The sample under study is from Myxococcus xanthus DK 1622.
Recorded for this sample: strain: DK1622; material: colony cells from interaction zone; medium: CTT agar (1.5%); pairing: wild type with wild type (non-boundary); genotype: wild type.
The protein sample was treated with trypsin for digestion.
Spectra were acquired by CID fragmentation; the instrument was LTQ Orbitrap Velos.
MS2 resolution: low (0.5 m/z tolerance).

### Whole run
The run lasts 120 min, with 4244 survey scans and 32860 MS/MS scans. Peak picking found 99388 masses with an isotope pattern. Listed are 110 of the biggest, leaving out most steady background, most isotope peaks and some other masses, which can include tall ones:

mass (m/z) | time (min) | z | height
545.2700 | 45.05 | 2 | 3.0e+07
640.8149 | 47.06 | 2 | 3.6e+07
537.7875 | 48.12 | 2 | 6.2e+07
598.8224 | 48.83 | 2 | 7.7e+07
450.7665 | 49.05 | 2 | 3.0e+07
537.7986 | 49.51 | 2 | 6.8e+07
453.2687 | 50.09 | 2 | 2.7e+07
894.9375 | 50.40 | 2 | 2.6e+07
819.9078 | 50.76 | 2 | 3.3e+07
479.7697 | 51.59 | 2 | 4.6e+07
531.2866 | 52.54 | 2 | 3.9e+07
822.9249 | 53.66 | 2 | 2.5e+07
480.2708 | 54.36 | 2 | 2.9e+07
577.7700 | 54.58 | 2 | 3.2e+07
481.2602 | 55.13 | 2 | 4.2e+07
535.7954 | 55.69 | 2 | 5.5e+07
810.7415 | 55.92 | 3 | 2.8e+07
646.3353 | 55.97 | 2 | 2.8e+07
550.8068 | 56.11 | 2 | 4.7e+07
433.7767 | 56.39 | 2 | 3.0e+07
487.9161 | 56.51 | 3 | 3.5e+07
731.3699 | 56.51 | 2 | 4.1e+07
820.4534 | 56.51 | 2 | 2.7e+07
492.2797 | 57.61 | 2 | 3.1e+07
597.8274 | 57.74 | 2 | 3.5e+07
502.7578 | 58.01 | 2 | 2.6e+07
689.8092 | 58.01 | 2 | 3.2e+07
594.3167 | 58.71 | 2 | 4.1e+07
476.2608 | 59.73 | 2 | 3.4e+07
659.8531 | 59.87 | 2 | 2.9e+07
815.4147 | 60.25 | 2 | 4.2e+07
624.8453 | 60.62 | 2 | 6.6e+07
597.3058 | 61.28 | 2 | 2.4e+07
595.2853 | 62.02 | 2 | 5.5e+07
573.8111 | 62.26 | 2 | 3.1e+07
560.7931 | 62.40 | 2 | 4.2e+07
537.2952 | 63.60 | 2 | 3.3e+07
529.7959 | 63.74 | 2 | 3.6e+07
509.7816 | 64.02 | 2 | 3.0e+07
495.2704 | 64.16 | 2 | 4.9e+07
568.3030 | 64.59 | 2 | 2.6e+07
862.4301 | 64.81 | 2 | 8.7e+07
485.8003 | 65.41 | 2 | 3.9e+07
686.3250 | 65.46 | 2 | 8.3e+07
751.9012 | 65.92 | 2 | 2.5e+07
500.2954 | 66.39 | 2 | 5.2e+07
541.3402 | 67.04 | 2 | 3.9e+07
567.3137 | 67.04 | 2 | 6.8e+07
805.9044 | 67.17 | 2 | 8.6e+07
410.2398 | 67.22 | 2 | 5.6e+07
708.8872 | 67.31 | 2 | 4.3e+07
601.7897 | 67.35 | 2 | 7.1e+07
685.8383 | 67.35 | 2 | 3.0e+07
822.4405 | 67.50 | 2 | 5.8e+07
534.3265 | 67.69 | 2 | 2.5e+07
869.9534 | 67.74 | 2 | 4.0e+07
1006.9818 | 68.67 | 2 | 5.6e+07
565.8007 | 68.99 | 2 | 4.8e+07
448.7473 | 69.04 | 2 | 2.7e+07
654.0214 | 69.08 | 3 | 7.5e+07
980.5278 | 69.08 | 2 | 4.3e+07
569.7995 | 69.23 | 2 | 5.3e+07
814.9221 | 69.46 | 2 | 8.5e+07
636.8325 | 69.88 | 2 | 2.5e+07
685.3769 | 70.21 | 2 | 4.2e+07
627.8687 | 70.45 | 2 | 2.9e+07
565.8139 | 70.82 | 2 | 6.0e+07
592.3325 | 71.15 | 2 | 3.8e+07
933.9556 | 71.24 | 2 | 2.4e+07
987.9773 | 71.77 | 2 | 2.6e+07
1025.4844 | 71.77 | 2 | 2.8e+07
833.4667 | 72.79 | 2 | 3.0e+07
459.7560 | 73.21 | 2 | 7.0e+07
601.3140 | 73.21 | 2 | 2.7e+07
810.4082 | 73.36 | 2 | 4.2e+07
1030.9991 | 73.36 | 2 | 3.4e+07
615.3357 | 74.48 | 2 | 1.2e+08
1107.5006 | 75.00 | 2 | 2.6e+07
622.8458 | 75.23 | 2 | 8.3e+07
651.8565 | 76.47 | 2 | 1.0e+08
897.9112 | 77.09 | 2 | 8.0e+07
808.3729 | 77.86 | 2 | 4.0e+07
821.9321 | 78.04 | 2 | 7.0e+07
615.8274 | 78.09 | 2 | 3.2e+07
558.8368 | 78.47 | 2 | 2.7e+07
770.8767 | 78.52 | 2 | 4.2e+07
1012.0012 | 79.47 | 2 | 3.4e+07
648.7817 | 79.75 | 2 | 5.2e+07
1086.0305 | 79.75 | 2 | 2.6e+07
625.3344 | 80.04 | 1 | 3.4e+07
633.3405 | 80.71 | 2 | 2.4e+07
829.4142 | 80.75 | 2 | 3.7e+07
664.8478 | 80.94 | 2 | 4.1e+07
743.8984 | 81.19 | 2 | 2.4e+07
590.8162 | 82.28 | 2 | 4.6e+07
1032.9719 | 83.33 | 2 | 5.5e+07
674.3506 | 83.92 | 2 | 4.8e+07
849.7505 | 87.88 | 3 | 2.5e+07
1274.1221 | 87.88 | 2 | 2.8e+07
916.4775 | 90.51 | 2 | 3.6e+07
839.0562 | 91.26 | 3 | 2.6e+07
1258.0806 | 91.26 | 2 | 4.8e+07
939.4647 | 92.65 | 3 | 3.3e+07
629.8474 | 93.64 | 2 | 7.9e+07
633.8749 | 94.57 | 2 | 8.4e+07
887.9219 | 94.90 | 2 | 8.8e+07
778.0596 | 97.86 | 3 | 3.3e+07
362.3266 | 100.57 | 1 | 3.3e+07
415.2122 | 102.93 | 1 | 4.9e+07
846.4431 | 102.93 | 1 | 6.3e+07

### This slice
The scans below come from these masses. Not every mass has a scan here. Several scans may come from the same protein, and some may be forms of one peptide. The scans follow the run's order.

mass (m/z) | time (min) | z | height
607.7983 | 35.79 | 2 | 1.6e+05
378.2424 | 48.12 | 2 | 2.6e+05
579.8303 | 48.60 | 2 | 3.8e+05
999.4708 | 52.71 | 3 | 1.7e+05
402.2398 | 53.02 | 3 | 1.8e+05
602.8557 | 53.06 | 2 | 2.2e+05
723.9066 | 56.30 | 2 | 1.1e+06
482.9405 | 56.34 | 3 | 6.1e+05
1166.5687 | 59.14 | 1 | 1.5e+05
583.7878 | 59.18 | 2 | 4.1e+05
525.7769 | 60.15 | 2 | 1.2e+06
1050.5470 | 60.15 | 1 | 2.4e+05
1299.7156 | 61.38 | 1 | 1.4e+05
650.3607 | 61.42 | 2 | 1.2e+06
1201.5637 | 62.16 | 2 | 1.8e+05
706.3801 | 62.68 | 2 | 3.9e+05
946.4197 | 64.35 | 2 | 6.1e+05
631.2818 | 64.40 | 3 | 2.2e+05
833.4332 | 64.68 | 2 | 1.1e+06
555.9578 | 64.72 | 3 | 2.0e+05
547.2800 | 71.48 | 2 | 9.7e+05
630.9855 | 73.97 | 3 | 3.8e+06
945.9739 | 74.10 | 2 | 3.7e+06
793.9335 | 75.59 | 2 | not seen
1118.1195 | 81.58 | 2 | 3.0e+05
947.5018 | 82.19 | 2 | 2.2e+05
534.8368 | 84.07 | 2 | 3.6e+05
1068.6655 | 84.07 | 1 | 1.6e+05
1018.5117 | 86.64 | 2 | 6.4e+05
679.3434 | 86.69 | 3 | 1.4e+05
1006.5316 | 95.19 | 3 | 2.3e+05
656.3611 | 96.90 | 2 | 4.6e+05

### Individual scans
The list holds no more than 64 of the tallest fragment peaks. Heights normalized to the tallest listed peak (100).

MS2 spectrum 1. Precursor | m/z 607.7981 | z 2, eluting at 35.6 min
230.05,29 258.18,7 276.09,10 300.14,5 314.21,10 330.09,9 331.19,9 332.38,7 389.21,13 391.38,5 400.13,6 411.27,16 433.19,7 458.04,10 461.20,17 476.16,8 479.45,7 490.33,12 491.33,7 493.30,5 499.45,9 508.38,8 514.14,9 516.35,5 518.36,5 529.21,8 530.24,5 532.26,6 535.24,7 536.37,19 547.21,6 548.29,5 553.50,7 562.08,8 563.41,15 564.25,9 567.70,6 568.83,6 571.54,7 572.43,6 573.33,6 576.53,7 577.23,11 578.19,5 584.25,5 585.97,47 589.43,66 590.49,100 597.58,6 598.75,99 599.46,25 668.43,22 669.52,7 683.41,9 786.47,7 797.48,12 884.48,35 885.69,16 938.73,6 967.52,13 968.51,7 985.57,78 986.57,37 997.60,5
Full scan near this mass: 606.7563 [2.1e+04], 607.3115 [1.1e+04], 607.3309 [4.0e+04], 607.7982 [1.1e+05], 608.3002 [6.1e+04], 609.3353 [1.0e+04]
Interpretation: TQTSEGTVTYK
P(correct): 99%
Lower-ranked matches: nothing close
Annotation:
| m/z | ion |
|---|---|
| 411.27 | y3 |
| 668.43 | y6 |
| 797.48 | y7 |
| 884.48 | y8 |
| 985.57 | y9 |
| 230.05 | b2 |
| 331.19 | b3 |
| 547.21 | b5 |
| 967.52 | y9-H2O |
| 314.21 | b3-NH3 |
| 400.13 | b4-H2O |
| 529.21 | b5-H2O |
| 786.47 | b8-H2O |
| 598.75 | p-H2O(2+) |
| 669.52 | y6 isotope |
| 986.57 | y9 isotope |

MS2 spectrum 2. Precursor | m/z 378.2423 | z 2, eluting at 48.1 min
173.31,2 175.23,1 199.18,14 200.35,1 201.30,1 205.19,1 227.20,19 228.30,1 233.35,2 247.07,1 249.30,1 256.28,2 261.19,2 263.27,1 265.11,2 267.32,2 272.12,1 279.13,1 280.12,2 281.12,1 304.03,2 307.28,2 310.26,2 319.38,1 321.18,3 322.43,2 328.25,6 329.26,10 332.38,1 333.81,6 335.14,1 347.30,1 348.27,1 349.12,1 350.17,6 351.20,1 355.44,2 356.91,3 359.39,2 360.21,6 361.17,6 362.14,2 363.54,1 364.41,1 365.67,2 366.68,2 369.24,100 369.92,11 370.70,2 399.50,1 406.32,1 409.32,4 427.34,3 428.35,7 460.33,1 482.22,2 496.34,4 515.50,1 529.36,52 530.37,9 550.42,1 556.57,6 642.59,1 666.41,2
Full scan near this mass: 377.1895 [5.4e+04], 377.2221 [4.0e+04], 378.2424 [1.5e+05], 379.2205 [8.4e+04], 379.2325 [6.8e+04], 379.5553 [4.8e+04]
Interpretation: LLTVGPR
P(correct): 99%
Lower-ranked matches: nothing close
Annotation:
| m/z | ion |
|---|---|
| 329.26 | y3 |
| 428.35 | y4 |
| 529.36 | y5 |
| 227.20 | b2 |
| 328.25 | b3 |
| 427.34 | b4 |
| 409.32 | b4-H2O |
| 199.18 | a2 |
| 369.24 | p-H2O(2+) |
| 530.37 | y5 isotope |

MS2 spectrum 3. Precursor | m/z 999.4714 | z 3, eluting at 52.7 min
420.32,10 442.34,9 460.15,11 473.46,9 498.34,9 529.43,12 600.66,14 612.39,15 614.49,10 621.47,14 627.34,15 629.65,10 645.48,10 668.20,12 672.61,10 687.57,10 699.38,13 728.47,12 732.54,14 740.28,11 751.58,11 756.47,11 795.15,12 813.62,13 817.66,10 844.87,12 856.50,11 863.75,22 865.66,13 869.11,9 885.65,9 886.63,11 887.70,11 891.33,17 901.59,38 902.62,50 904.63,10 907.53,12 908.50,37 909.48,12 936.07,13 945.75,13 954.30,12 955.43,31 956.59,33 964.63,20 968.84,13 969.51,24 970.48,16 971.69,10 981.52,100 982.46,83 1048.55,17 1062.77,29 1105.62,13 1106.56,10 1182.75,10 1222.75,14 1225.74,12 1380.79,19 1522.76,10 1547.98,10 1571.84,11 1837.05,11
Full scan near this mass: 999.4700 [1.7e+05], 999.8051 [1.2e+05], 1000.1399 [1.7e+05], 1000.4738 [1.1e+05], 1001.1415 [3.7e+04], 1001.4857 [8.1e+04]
Interpretation: SSVAAGGSVASPPAQSAPATSGDAAPGSMEQPR
P(correct): 90%
Lower-ranked matches: nothing close
Annotation:
| m/z | ion |
|---|---|
| 529.43 | y4 |
| 901.59 | y8 |
| 1571.84 | y16 |
| 865.66 | y18(2+) |
| 1105.62 | y23(2+) |
| 1522.76 | b18 |
| 891.33 | b21(2+) |
| 1048.55 | b25(2+) |
| 955.43 | y9-NH3 |
| 856.50 | b11-H2O or y18-H2O(2+) |

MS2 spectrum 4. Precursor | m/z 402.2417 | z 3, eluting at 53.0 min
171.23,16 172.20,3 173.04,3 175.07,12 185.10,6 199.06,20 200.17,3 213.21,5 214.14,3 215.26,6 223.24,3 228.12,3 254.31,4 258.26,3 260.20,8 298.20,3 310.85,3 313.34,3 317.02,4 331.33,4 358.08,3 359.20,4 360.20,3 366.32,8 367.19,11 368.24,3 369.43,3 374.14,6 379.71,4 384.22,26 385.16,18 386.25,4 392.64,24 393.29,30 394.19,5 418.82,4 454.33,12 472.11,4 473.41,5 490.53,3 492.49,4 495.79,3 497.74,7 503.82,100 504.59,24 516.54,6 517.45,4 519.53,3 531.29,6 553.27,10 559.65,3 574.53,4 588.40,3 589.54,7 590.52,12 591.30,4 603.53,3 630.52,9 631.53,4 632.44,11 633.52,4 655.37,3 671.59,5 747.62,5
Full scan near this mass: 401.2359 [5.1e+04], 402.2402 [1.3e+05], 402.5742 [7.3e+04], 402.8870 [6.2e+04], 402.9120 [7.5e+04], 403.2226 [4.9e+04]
Interpretation: VVVAGGLHPDLK
P(correct): 99%
Lower-ranked matches: nothing close
Annotation:
| m/z | ion |
|---|---|
| 260.20 | y2 |
| 503.82 | y10(2+) |
| 553.27 | y11(2+) |
| 199.06 | b2 |
| 298.20 | b3 |
| 367.19 | b8(2+) |
| 171.23 | a2 |
| 454.33 | y9(2+) or y4-H2O |

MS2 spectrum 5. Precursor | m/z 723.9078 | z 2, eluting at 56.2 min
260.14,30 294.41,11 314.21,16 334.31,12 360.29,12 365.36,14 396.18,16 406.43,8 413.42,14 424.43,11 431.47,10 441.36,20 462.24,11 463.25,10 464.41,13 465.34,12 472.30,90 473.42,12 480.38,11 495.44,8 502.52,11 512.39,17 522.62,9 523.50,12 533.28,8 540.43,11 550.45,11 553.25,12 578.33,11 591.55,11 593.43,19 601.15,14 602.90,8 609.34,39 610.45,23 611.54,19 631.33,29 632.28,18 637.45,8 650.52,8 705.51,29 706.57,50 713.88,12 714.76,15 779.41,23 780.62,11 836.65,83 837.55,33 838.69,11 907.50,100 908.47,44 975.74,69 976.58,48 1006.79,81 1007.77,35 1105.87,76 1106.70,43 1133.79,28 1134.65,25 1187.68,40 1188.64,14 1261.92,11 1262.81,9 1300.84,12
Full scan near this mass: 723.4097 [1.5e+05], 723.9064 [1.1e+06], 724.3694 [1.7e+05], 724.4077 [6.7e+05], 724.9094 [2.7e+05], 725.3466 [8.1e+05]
Relative to scan 4, this peptide measures about 242.10 Da heavier. Shared peaks include that scan's y2. Moved by the same mass: scan 4's b2 to 441.36 (b5 here), b3 to 540.43 (b6 here).
Interpretation: GQGVVVAGGLHPDLK
P(correct): 99%
Lower-ranked matches: nothing close
Annotation:
| m/z | ion |
|---|---|
| 260.14 | y2 |
| 472.30 | y4 |
| 609.34 | y5 |
| 779.41 | y7 |
| 836.65 | y8 |
| 907.50 | y9 |
| 1006.79 | y10 |
| 1105.87 | y11 |
| 602.90 | y12(2+) |
| 1261.92 | y13 |
| 441.36 | b5 |
| 540.43 | b6 |
| 975.74 | b11 |
| 1187.68 | b13 |
| 1300.84 | b14 |
| 705.51 | y6-NH3 |
| 424.43 | b5-NH3 |
| 523.50 | b6-NH3 |
| 593.43 | b7-H2O |
| 650.52 | b8-H2O |
| 314.21 | a4 |
| 413.42 | a5 |
| 512.39 | a6 |
| 473.42 | y4 isotope |
| 837.55 | y8 isotope |
| 908.47 | y9 isotope |
| 976.58 | b11 isotope |
| 1007.77 | y10 isotope |
| 1106.70 | y11 isotope |
| 1188.64 | b13 isotope |
| 1262.81 | y13 isotope |

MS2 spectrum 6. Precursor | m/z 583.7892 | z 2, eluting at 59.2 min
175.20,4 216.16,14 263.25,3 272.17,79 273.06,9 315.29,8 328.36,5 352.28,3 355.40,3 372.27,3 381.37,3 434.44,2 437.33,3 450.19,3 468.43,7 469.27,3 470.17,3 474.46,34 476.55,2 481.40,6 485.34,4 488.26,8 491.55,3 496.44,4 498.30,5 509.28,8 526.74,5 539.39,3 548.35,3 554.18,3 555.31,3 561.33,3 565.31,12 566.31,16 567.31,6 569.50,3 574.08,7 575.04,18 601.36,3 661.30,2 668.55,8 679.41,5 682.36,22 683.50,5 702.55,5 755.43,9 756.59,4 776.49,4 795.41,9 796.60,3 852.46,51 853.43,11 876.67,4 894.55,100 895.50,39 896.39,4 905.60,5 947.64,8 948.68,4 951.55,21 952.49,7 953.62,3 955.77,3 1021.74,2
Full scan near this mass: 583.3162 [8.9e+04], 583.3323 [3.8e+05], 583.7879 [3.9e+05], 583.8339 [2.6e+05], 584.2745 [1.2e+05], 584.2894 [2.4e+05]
Interpretation: TNVGLDADSFK
P(correct): 99%
Lower-ranked matches: nothing close
Annotation:
| m/z | ion |
|---|---|
| 381.37 | y3 |
| 682.36 | y6 |
| 795.41 | y7 |
| 852.46 | y8 |
| 951.55 | y9 |
| 216.16 | b2 |
| 315.29 | b3 |
| 372.27 | b4 |
| 485.34 | b5 |
| 575.04 | p-H2O(2+) |
| 683.50 | y6 isotope |
| 796.60 | y7 isotope |
| 853.43 | y8 isotope |
| 952.49 | y9 isotope |

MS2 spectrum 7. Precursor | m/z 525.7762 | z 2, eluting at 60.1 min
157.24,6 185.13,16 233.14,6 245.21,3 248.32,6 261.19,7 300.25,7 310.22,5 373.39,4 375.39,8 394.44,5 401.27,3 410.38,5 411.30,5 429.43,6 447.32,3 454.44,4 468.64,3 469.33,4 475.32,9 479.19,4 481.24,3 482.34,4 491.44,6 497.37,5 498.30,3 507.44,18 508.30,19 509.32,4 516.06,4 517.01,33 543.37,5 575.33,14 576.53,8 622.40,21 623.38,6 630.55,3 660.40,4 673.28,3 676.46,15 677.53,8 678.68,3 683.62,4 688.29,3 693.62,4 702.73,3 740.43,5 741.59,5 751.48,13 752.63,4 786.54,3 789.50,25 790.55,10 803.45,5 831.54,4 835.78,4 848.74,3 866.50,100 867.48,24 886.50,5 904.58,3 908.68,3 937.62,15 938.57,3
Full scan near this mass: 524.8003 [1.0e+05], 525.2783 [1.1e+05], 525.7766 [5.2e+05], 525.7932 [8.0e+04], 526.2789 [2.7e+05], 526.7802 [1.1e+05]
Interpretation: LADEFNITK
P(correct): 99%
Lower-ranked matches: nothing close
Annotation:
| m/z | ion |
|---|---|
| 248.32 | y2 |
| 475.32 | y4 |
| 622.40 | y5 |
| 751.48 | y6 |
| 866.50 | y7 |
| 937.62 | y8 |
| 185.13 | b2 |
| 300.25 | b3 |
| 429.43 | b4 |
| 803.45 | b7 |
| 904.58 | b8 |
| 673.28 | b6-NH3 |
| 786.54 | b7-NH3 |
| 886.50 | b8-H2O |
| 157.24 | a2 |
| 517.01 | p-H2O(2+) |
| 623.38 | y5 isotope |
| 752.63 | y6 isotope |
| 867.48 | y7 isotope |
| 938.57 | y8 isotope |

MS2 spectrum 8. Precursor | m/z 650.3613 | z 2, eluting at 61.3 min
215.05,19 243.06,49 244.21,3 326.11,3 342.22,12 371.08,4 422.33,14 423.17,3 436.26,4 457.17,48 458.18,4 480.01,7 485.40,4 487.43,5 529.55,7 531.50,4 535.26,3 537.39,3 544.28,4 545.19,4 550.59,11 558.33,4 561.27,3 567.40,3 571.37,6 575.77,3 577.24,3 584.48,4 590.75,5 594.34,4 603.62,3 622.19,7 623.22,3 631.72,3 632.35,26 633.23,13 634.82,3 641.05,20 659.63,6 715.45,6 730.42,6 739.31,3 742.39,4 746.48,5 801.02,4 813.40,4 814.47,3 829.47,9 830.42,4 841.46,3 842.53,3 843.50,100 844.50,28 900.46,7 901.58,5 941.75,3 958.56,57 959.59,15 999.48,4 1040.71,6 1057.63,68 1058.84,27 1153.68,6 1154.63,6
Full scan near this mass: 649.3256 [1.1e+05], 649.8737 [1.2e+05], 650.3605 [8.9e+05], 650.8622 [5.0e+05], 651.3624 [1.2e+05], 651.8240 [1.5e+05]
Interpretation: LEVDPSTAQVLK
P(correct): 99%
Lower-ranked matches: nothing close
Annotation:
| m/z | ion |
|---|---|
| 487.43 | y4 |
| 558.33 | y5 |
| 746.48 | y7 |
| 843.50 | y8 |
| 422.33 | y8(2+) |
| 958.56 | y9 |
| 1057.63 | y10 |
| 243.06 | b2 |
| 342.22 | b3 |
| 457.17 | b4 |
| 742.39 | b7 |
| 813.40 | b8 |
| 1153.68 | b11 |
| 215.05 | a2 |
| 458.18 | b4 isotope |
| 844.50 | y8 isotope |
| 959.59 | y9 isotope |

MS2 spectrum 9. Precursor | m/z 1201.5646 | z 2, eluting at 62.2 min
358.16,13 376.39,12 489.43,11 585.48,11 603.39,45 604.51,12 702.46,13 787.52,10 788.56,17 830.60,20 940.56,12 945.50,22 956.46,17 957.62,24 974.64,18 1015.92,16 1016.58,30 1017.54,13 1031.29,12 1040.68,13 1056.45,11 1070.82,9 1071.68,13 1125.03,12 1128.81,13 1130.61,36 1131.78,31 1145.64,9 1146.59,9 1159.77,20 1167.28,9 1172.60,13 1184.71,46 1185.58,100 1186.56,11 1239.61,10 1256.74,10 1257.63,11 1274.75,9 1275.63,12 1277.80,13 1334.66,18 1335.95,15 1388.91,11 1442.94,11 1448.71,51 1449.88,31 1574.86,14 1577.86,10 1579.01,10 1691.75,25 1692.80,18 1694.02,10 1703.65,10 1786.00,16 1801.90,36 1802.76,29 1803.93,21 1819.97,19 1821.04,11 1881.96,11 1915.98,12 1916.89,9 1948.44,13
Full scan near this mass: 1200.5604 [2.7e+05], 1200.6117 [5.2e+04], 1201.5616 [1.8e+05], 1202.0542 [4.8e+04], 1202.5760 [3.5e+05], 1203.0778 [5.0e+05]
Interpretation: no confident match

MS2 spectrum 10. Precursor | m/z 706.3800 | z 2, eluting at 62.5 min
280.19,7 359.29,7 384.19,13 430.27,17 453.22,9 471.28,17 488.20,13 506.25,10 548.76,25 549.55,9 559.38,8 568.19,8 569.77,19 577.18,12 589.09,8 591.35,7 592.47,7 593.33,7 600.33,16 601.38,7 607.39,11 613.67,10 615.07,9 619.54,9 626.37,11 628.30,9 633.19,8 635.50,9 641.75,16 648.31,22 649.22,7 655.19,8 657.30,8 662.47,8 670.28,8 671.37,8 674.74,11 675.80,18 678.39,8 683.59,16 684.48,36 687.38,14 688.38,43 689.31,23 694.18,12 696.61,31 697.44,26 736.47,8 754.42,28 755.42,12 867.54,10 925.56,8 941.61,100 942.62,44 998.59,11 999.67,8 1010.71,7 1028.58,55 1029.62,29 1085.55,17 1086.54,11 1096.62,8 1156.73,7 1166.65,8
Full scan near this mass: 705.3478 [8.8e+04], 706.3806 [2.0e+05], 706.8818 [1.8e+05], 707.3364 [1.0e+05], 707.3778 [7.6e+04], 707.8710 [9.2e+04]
Interpretation: VGVQSPEDAVALAR
P(correct): 99%
Lower-ranked matches: nothing close
Annotation:
| m/z | ion |
|---|---|
| 359.29 | y3 |
| 430.27 | y4 |
| 600.33 | y6 |
| 941.61 | y9 |
| 1028.58 | y10 |
| 1156.73 | y11 |
| 628.30 | y12(2+) |
| 384.19 | b4 |
| 471.28 | b5 |
| 568.19 | b6 |
| 1166.65 | b12 |
| 1010.71 | y10-H2O |
| 453.22 | b5-H2O |
| 601.38 | y6 isotope |
| 942.62 | y9 isotope |
| 1029.62 | y10 isotope |

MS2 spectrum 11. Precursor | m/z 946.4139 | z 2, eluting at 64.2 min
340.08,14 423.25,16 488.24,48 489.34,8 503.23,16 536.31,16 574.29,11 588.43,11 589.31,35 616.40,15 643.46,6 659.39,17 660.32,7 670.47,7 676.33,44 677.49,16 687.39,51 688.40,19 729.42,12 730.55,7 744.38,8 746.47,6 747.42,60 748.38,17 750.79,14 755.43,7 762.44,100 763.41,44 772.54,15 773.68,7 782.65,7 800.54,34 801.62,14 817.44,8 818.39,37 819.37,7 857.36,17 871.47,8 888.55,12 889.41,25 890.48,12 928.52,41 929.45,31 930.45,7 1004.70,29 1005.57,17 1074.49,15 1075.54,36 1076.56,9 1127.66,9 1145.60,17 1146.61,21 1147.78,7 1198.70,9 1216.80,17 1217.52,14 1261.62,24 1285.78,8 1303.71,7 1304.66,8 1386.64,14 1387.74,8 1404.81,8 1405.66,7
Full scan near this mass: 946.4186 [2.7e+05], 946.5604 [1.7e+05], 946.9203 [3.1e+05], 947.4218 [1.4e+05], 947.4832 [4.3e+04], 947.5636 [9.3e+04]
Interpretation: LC(cam)DLEDAADAAASTPESR
P(correct): 99%
Lower-ranked matches: nothing close
Annotation:
| m/z | ion |
|---|---|
| 488.24 | y4 |
| 589.31 | y5 |
| 676.33 | y6 |
| 747.42 | y7 |
| 818.39 | y8 |
| 889.41 | y9 |
| 503.23 | y10(2+) |
| 1075.54 | y11 |
| 1146.61 | y12 |
| 1261.62 | y13 |
| 746.47 | b6 |
| 817.44 | b7 |
| 888.55 | b8 |
| 1074.49 | b10 |
| 1145.60 | b11 |
| 1303.71 | b13 |
| 659.39 | y6-NH3 |
| 729.42 | y7-H2O |
| 871.47 | y9-H2O |
| 1386.64 | b14-H2O |
| 489.34 | y4 isotope |
| 660.32 | y6-NH3 isotope |
| 677.49 | y6 isotope |
| 730.55 | y7-H2O isotope |
| 748.38 | y7 isotope |
| 819.37 | y8 isotope |
| 890.48 | y9 isotope |
| 1076.56 | y11 isotope |
| 1147.78 | y12 isotope |
| 1387.74 | b14-H2O isotope |

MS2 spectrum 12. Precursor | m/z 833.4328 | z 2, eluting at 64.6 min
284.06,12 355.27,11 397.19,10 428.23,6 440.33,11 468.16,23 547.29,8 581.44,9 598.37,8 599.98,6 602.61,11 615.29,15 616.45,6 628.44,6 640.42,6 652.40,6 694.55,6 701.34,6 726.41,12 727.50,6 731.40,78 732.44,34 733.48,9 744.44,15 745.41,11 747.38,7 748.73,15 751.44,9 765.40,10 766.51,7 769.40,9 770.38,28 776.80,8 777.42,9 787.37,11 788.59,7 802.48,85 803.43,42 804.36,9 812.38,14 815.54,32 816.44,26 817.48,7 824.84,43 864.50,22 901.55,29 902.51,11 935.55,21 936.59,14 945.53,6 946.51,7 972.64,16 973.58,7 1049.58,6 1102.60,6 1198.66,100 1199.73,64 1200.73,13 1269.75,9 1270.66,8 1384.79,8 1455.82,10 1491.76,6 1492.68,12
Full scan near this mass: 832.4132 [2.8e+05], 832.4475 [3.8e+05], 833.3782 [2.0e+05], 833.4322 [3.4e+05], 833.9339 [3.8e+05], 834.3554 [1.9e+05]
Interpretation: LPADAPEAVAPSPGAFR
P(correct): 99%
Lower-ranked matches: nothing close
Annotation:
| m/z | ion |
|---|---|
| 731.40 | y7 |
| 802.48 | y8 |
| 901.55 | y9 |
| 972.64 | y10 |
| 1198.66 | y12 |
| 599.98 | y12(2+) |
| 1269.75 | y13 |
| 1384.79 | y14 |
| 1455.82 | y15 |
| 776.80 | y16(2+) |
| 397.19 | b4 |
| 468.16 | b5 |
| 694.55 | b7 |
| 765.40 | b8 |
| 864.50 | b9 |
| 935.55 | b10 |
| 1491.76 | b16 |
| 747.38 | b8-H2O |
| 1102.60 | b12-NH3 |
| 440.33 | a5 |
| 824.84 | p-H2O(2+) |
| 732.44 | y7 isotope |
| 803.43 | y8 isotope |
| 902.51 | y9 isotope |
| 936.59 | b10 isotope |
| 973.58 | y10 isotope |
| 1199.73 | y12 isotope |
| 1270.66 | y13 isotope |

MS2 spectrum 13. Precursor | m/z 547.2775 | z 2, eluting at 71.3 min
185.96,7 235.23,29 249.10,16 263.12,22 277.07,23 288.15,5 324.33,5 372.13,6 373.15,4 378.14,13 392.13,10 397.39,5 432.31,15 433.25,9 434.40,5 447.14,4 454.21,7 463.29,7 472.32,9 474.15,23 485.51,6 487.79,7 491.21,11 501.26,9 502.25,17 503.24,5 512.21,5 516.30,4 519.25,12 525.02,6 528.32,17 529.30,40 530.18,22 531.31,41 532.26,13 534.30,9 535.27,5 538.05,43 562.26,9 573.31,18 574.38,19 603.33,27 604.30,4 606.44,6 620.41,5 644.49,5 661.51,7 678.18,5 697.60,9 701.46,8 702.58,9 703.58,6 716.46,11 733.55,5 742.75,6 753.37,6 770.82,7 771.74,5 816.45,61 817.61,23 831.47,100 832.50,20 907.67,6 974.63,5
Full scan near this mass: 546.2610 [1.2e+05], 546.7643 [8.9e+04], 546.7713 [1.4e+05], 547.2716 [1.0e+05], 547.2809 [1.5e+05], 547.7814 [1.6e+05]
Interpretation: YVDIEDLAR
P(correct): 95%
Lower-ranked matches: nothing close
Annotation:
| m/z | ion |
|---|---|
| 474.15 | y4 |
| 603.33 | y5 |
| 716.46 | y6 |
| 831.47 | y7 |
| 263.12 | b2 |
| 378.14 | b3 |
| 491.21 | b4 |
| 620.41 | b5 |
| 235.23 | a2 |
| 463.29 | a4 |
| 538.05 | p-H2O(2+) |
| 604.30 | y5 isotope |
| 832.50 | y7 isotope |

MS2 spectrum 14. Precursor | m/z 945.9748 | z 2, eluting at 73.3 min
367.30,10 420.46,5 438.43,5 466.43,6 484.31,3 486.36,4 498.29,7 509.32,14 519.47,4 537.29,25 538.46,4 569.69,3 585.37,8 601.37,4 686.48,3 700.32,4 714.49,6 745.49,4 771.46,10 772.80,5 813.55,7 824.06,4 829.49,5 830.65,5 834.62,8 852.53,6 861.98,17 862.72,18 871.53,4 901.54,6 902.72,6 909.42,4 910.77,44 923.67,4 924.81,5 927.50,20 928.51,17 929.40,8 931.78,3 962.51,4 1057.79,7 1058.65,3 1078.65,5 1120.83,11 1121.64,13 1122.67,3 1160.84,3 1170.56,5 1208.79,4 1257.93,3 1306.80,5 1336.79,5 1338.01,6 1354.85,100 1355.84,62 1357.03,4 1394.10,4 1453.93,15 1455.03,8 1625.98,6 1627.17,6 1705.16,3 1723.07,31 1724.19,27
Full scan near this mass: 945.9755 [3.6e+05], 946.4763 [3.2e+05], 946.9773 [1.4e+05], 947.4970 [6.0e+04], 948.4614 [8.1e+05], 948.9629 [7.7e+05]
Interpretation: APPGDVPSLDEVETHLSK
P(correct): 99%
Lower-ranked matches: nothing close
Annotation:
| m/z | ion |
|---|---|
| 484.31 | y4 |
| 585.37 | y5 |
| 714.49 | y6 |
| 1057.79 | y9 |
| 1257.93 | y11 |
| 1354.85 | y12 |
| 1453.93 | y13 |
| 1625.98 | y15 |
| 1723.07 | y16 |
| 861.98 | y16(2+) |
| 910.77 | y17(2+) |
| 438.43 | b5 |
| 537.29 | b6 |
| 834.62 | b9 |
| 1078.65 | b11 |
| 1306.80 | b13 |
| 466.43 | y4-H2O |
| 1336.79 | y12-H2O |
| 420.46 | b5-H2O |
| 519.47 | b6-H2O |
| 931.78 | b10-H2O |
| 509.32 | a6 |
| 538.46 | b6 isotope |
| 1058.65 | y9 isotope |
| 1355.84 | y12 isotope |
| 1455.03 | y13 isotope |
| 1627.17 | y15 isotope |
| 1724.19 | y16 isotope |

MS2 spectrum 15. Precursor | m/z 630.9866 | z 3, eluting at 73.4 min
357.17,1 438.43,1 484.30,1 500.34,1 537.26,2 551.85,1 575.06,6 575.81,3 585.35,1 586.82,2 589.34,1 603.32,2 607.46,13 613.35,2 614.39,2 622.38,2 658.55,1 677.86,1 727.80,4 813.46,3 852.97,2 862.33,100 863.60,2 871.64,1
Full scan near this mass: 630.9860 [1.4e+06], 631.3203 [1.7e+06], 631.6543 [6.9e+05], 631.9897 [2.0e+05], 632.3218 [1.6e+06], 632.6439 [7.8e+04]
Interpretation: APPGDVPSLDEVETHLSK
P(correct): 90%
Lower-ranked matches: nothing close
Annotation:
| m/z | ion |
|---|---|
| 727.80 | y13(2+) |
| 862.33 | y16(2+) |
| 575.06 | y16(3+) |
| 607.46 | y17(3+) |
| 852.97 | y16-H2O(2+) |

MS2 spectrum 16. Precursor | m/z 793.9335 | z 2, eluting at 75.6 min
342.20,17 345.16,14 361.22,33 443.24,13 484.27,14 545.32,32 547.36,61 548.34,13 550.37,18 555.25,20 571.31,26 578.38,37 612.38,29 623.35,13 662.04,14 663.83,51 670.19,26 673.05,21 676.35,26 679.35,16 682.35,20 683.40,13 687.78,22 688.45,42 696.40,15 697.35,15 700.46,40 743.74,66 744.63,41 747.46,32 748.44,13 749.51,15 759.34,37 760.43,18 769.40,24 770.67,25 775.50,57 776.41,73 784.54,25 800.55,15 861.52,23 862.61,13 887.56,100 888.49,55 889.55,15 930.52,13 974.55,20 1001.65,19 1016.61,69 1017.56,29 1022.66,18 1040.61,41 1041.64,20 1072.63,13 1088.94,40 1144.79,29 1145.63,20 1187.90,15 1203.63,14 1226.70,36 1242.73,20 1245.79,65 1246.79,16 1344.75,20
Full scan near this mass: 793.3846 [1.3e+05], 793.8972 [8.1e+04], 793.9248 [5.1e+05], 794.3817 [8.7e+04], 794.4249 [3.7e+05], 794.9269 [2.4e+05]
Interpretation: LEVTQESGPVWTLK
P(correct): 90%
Lower-ranked matches: nothing close
Annotation:
| m/z | ion |
|---|---|
| 361.22 | y3 |
| 547.36 | y4 |
| 800.55 | y7 |
| 887.56 | y8 |
| 1016.61 | y9 |
| 1144.79 | y10 |
| 1245.79 | y11 |
| 623.35 | y11(2+) |
| 1344.75 | y12 |
| 673.05 | y12(2+) |
| 342.20 | b3 |
| 443.24 | b4 |
| 571.31 | b5 |
| 700.46 | b6 |
| 1040.61 | b10 |
| 1226.70 | b11 |
| 682.35 | b6-H2O |
| 769.40 | b7-H2O |
| 1022.66 | b10-H2O |
| 548.34 | y4 isotope |
| 888.49 | y8 isotope |
| 1017.56 | y9 isotope |
| 1041.64 | b10 isotope |
| 1145.63 | y10 isotope |
| 1246.79 | y11 isotope |

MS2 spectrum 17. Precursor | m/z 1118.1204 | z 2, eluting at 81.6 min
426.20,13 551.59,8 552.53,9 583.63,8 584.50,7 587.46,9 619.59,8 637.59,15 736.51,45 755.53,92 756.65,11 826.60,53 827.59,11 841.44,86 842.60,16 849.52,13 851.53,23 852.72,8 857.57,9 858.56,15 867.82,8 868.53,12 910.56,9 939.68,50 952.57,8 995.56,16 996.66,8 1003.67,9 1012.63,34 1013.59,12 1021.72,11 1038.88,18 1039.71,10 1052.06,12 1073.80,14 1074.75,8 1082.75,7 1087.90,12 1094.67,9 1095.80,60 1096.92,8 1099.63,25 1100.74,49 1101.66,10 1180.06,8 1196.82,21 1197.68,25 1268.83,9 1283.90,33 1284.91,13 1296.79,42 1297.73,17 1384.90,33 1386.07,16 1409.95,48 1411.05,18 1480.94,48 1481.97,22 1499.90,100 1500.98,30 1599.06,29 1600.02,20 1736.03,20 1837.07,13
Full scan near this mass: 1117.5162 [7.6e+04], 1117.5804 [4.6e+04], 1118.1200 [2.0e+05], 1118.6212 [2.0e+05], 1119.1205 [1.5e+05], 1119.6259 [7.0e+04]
Interpretation: VLSVTHVDTSTGVLAPAEALVR
P(correct): 99%
Lower-ranked matches: nothing close
Annotation:
| m/z | ion |
|---|---|
| 587.46 | y5 |
| 755.53 | y7 |
| 826.60 | y8 |
| 939.68 | y9 |
| 1038.88 | y10 |
| 1095.80 | y11 |
| 1196.82 | y12 |
| 1283.90 | y13 |
| 1384.90 | y14 |
| 1499.90 | y15 |
| 1599.06 | y16 |
| 1736.03 | y17 |
| 868.53 | y17(2+) |
| 1837.07 | y18 |
| 637.59 | b6 |
| 736.51 | b7 |
| 851.53 | b8 |
| 952.57 | b9 |
| 1197.68 | b12 |
| 1296.79 | b13 |
| 1409.95 | b14 |
| 1480.94 | b15 |
| 619.59 | b6-H2O |
| 1268.83 | a13 |
| 1021.72 | y10-NH3 or b10-H2O |
| 756.65 | y7 isotope |
| 827.59 | y8 isotope |
| 852.72 | b8 isotope |
| 1096.92 | y11 isotope |
| 1284.91 | y13 isotope |
| 1297.73 | b13 isotope |
| 1386.07 | y14 isotope |
| 1411.05 | b14 isotope |
| 1481.97 | b15 isotope |
| 1500.98 | y15 isotope |
| 1600.02 | y16 isotope |

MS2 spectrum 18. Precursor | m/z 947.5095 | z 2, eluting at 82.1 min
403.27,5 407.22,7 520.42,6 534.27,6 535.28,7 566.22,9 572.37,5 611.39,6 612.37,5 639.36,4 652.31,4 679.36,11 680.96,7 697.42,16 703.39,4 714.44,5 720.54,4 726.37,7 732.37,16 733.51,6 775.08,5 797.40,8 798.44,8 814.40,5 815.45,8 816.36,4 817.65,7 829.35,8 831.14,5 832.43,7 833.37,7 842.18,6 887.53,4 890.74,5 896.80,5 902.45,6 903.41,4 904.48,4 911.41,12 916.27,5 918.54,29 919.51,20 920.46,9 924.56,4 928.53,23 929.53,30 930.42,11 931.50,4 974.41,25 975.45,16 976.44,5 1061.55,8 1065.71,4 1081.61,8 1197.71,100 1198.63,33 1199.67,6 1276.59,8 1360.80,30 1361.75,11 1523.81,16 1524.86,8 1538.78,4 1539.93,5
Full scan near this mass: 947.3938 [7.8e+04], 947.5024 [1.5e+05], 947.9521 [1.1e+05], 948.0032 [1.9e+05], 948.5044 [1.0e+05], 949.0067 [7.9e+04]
Interpretation: LSAVYYPDGVDAALVGGVK
P(correct): 90%
Lower-ranked matches: nothing close
Annotation:
| m/z | ion |
|---|---|
| 572.37 | y6 |
| 714.44 | y8 |
| 928.53 | y10 |
| 1197.71 | y13 |
| 1360.80 | y14 |
| 680.96 | y14(2+) |
| 1523.81 | y15 |
| 534.27 | b5 |
| 697.42 | b6 |
| 1065.71 | b10 |
| 679.36 | b6-H2O |
| 1198.63 | y13 isotope |
| 1361.75 | y14 isotope |
| 1524.86 | y15 isotope |

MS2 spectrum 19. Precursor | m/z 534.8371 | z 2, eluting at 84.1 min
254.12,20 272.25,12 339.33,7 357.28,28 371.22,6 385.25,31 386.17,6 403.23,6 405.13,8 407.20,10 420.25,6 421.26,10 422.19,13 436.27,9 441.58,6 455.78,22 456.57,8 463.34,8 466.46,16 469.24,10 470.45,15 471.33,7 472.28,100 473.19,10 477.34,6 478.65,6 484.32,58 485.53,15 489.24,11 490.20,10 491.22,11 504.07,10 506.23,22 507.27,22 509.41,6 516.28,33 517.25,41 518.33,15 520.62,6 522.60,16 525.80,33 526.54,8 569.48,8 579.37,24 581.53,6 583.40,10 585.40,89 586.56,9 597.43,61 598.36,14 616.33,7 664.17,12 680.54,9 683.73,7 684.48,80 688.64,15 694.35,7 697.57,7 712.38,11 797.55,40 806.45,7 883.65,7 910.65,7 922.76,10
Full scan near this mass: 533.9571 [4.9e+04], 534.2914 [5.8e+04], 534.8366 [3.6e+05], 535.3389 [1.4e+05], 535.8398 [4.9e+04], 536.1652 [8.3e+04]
Interpretation: GTLLVLDPLK
P(correct): 99%
Lower-ranked matches: nothing close
Annotation:
| m/z | ion |
|---|---|
| 357.28 | y3 |
| 472.28 | y4 |
| 585.40 | y5 |
| 684.48 | y6 |
| 797.55 | y7 |
| 910.65 | y8 |
| 455.78 | y8(2+) |
| 272.25 | b3 |
| 385.25 | b4 |
| 484.32 | b5 |
| 597.43 | b6 |
| 712.38 | b7 |
| 339.33 | y3-H2O |
| 254.12 | b3-H2O |
| 579.37 | b6-H2O |
| 694.35 | b7-H2O |
| 569.48 | a6 |
| 525.80 | p-H2O(2+) |
| 386.17 | b4 isotope |
| 473.19 | y4 isotope |
| 586.56 | y5 isotope |
| 598.36 | b6 isotope |

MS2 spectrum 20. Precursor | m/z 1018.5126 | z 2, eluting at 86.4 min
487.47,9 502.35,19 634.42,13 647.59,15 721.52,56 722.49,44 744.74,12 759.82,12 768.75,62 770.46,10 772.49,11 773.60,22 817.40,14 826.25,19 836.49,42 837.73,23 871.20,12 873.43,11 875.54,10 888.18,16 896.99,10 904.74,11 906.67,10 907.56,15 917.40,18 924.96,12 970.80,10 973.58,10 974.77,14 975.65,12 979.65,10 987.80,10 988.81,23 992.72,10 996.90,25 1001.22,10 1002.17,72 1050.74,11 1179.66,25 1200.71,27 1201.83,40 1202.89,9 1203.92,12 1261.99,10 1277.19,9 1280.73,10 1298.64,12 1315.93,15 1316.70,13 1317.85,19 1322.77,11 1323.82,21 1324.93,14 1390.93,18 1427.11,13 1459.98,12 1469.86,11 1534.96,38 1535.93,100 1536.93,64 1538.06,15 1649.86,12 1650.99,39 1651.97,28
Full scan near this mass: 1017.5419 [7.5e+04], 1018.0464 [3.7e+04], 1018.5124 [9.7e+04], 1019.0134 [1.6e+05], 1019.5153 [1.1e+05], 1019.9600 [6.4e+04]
Interpretation: STVVDPDGSENTISFLNLK
P(correct): 95%
Lower-ranked matches: nothing close
Annotation:
| m/z | ion |
|---|---|
| 487.47 | y4 |
| 634.42 | y5 |
| 721.52 | y6 |
| 1322.77 | y12 |
| 1534.96 | y14 |
| 1649.86 | y15 |
| 502.35 | b5 |
| 1298.64 | b13-NH3 |

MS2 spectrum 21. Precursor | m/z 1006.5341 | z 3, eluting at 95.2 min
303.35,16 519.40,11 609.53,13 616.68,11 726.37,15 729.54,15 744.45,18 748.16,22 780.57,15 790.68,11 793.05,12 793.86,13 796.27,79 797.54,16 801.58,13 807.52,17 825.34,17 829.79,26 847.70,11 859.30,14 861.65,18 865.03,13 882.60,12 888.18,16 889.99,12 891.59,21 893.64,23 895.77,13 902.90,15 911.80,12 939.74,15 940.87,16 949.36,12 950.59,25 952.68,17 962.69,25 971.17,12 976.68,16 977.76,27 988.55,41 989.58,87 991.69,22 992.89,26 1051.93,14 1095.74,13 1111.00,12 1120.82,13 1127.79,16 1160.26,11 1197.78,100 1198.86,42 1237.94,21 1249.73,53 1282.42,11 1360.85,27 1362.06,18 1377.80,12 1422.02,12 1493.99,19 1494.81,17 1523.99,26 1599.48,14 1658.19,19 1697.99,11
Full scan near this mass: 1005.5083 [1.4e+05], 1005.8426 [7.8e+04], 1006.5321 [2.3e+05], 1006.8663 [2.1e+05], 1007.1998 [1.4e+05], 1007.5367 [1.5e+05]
Compared with scan 18, the neutral mass is about 1123.58 Da heavier. Recurring here: that scan's y13, y14 and y15. Shifted by that mass: scan 18's b5 to 1658.19 (b17 here).
Interpretation: LLPTSDAVAANALSAVYYPDGVDAALVGGVK
P(correct): 90%
Lower-ranked matches: nothing close
Annotation:
| m/z | ion |
|---|---|
| 303.35 | y3 |
| 1197.78 | y13 |
| 1360.85 | y14 |
| 1523.99 | y15 |
| 847.70 | y17(2+) |
| 797.54 | b8 |
| 939.74 | b10 |
| 1237.94 | b13 |
| 748.16 | b16(2+) |
| 1658.19 | b17 |
| 609.53 | b6-H2O |
| 829.79 | y9 or b17(2+) |
| 1198.86 | y13 isotope |

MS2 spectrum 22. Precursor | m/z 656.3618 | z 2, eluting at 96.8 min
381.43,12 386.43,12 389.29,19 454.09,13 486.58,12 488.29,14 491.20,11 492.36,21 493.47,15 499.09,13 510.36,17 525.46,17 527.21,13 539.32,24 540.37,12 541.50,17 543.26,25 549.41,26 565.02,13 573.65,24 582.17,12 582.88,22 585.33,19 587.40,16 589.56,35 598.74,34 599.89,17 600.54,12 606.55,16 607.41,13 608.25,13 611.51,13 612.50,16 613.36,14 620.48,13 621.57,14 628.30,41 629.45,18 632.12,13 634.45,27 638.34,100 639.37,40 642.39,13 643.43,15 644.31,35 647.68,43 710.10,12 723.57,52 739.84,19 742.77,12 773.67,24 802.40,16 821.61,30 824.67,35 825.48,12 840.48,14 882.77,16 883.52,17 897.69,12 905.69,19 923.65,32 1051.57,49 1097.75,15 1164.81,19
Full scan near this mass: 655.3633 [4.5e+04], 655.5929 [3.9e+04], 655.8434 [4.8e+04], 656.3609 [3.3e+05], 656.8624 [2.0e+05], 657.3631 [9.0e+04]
Interpretation: VGPADVLATVGALE
P(correct): 85%
Lower-ranked matches: nothing close
Annotation:
| m/z | ion |
|---|---|
| 389.29 | y4 |
| 488.29 | y5 |
| 589.56 | y6 |
| 773.67 | y8 |
| 539.32 | b6 |
| 723.57 | b8 |
| 824.67 | b9 |
| 923.65 | b10 |
| 1051.57 | b12 |
| 1164.81 | b13 |
| 634.45 | b7-H2O |
| 905.69 | b10-H2O |
| 647.68 | p-H2O(2+) |
| 825.48 | b9 isotope |

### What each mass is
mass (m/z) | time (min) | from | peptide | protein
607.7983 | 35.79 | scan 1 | TQTSEGTVTYK | lolA
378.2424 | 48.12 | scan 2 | LLTVGPR | Aminotransferase, class V (Q1DFN6)
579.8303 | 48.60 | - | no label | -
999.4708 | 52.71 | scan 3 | SSVAAGGSVASPPAQSAPATSGDAAPGSMEQPR | secG
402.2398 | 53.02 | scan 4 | VVVAGGLHPDLK | Aminotransferase, class V (Q1DFN6)
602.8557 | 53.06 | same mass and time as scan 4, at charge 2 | VVVAGGLHPDLK | Aminotransferase, class V (Q1DFN6)
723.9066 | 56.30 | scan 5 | GQGVVVAGGLHPDLK | Aminotransferase, class V (Q1DFN6)
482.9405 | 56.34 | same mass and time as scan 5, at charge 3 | GQGVVVAGGLHPDLK | Aminotransferase, class V (Q1DFN6)
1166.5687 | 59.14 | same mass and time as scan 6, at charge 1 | TNVGLDADSFK | lolA
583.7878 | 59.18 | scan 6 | TNVGLDADSFK | lolA
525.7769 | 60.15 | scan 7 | LADEFNITK | lolA
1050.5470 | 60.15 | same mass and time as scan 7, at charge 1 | LADEFNITK | lolA
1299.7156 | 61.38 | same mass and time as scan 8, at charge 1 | LEVDPSTAQVLK | lolA
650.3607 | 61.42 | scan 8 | LEVDPSTAQVLK | lolA
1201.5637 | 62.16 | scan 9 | no label | -
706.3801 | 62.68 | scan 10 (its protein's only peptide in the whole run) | VGVQSPEDAVALAR | Alanine racemase domain protein (Q1D7P6) (rests on one peptide)
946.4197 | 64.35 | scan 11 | LC(cam)DLEDAADAAASTPESR | mvaS
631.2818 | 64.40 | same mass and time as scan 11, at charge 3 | LC(cam)DLEDAADAAASTPESR | mvaS
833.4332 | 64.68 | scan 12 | LPADAPEAVAPSPGAFR | mvaS
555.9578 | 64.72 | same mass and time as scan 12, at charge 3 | LPADAPEAVAPSPGAFR | mvaS
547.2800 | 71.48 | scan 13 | YVDIEDLAR | mvaS
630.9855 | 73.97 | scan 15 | APPGDVPSLDEVETHLSK | Aminotransferase, class V (Q1DFN6)
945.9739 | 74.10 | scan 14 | APPGDVPSLDEVETHLSK | Aminotransferase, class V (Q1DFN6)
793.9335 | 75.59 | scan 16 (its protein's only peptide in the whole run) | LEVTQESGPVWTLK | Lipoprotein (Q1CX37) (rests on one peptide)
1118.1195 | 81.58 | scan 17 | VLSVTHVDTSTGVLAPAEALVR | Aminotransferase, class V (Q1DFN6)
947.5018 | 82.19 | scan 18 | LSAVYYPDGVDAALVGGVK | Aminotransferase, class V (Q1DFN6)
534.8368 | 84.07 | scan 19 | GTLLVLDPLK | lolA
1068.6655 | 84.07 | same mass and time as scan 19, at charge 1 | GTLLVLDPLK | lolA
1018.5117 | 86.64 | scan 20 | STVVDPDGSENTISFLNLK | lolA
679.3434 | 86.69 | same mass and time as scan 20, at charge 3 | STVVDPDGSENTISFLNLK | lolA
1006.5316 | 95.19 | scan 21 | LLPTSDAVAANALSAVYYPDGVDAALVGGVK | Aminotransferase, class V (Q1DFN6)
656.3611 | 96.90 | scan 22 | VGPADVLATVGALE | Aminotransferase, class V (Q1DFN6)

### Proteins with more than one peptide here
- Scans 1, 6, 7, 8, 19 and 20: 6 peptides of Outer membrane lipoprotein carrier protein LolA (lolA, Q1DC93). These scans cover residues 58-68, 125-133, 141-150 and 160-201 of its 219 residues.
- Scans 2, 4, 5, 14, 15, 17, 18, 21 and 22: 8 peptides of Aminotransferase, class V (MXAN_0256, Q1DFN6). These scans cover residues 108-125, 130-151, 199-205, 290-335 and 347-360 of its 386 residues.
- Scans 11, 12 and 13: 3 peptides of Hydroxymethylglutaryl-CoA synthase (mvaS, Q1D4I1). These scans cover residues 18-26, 266-283 and 387-403 of its 418 residues.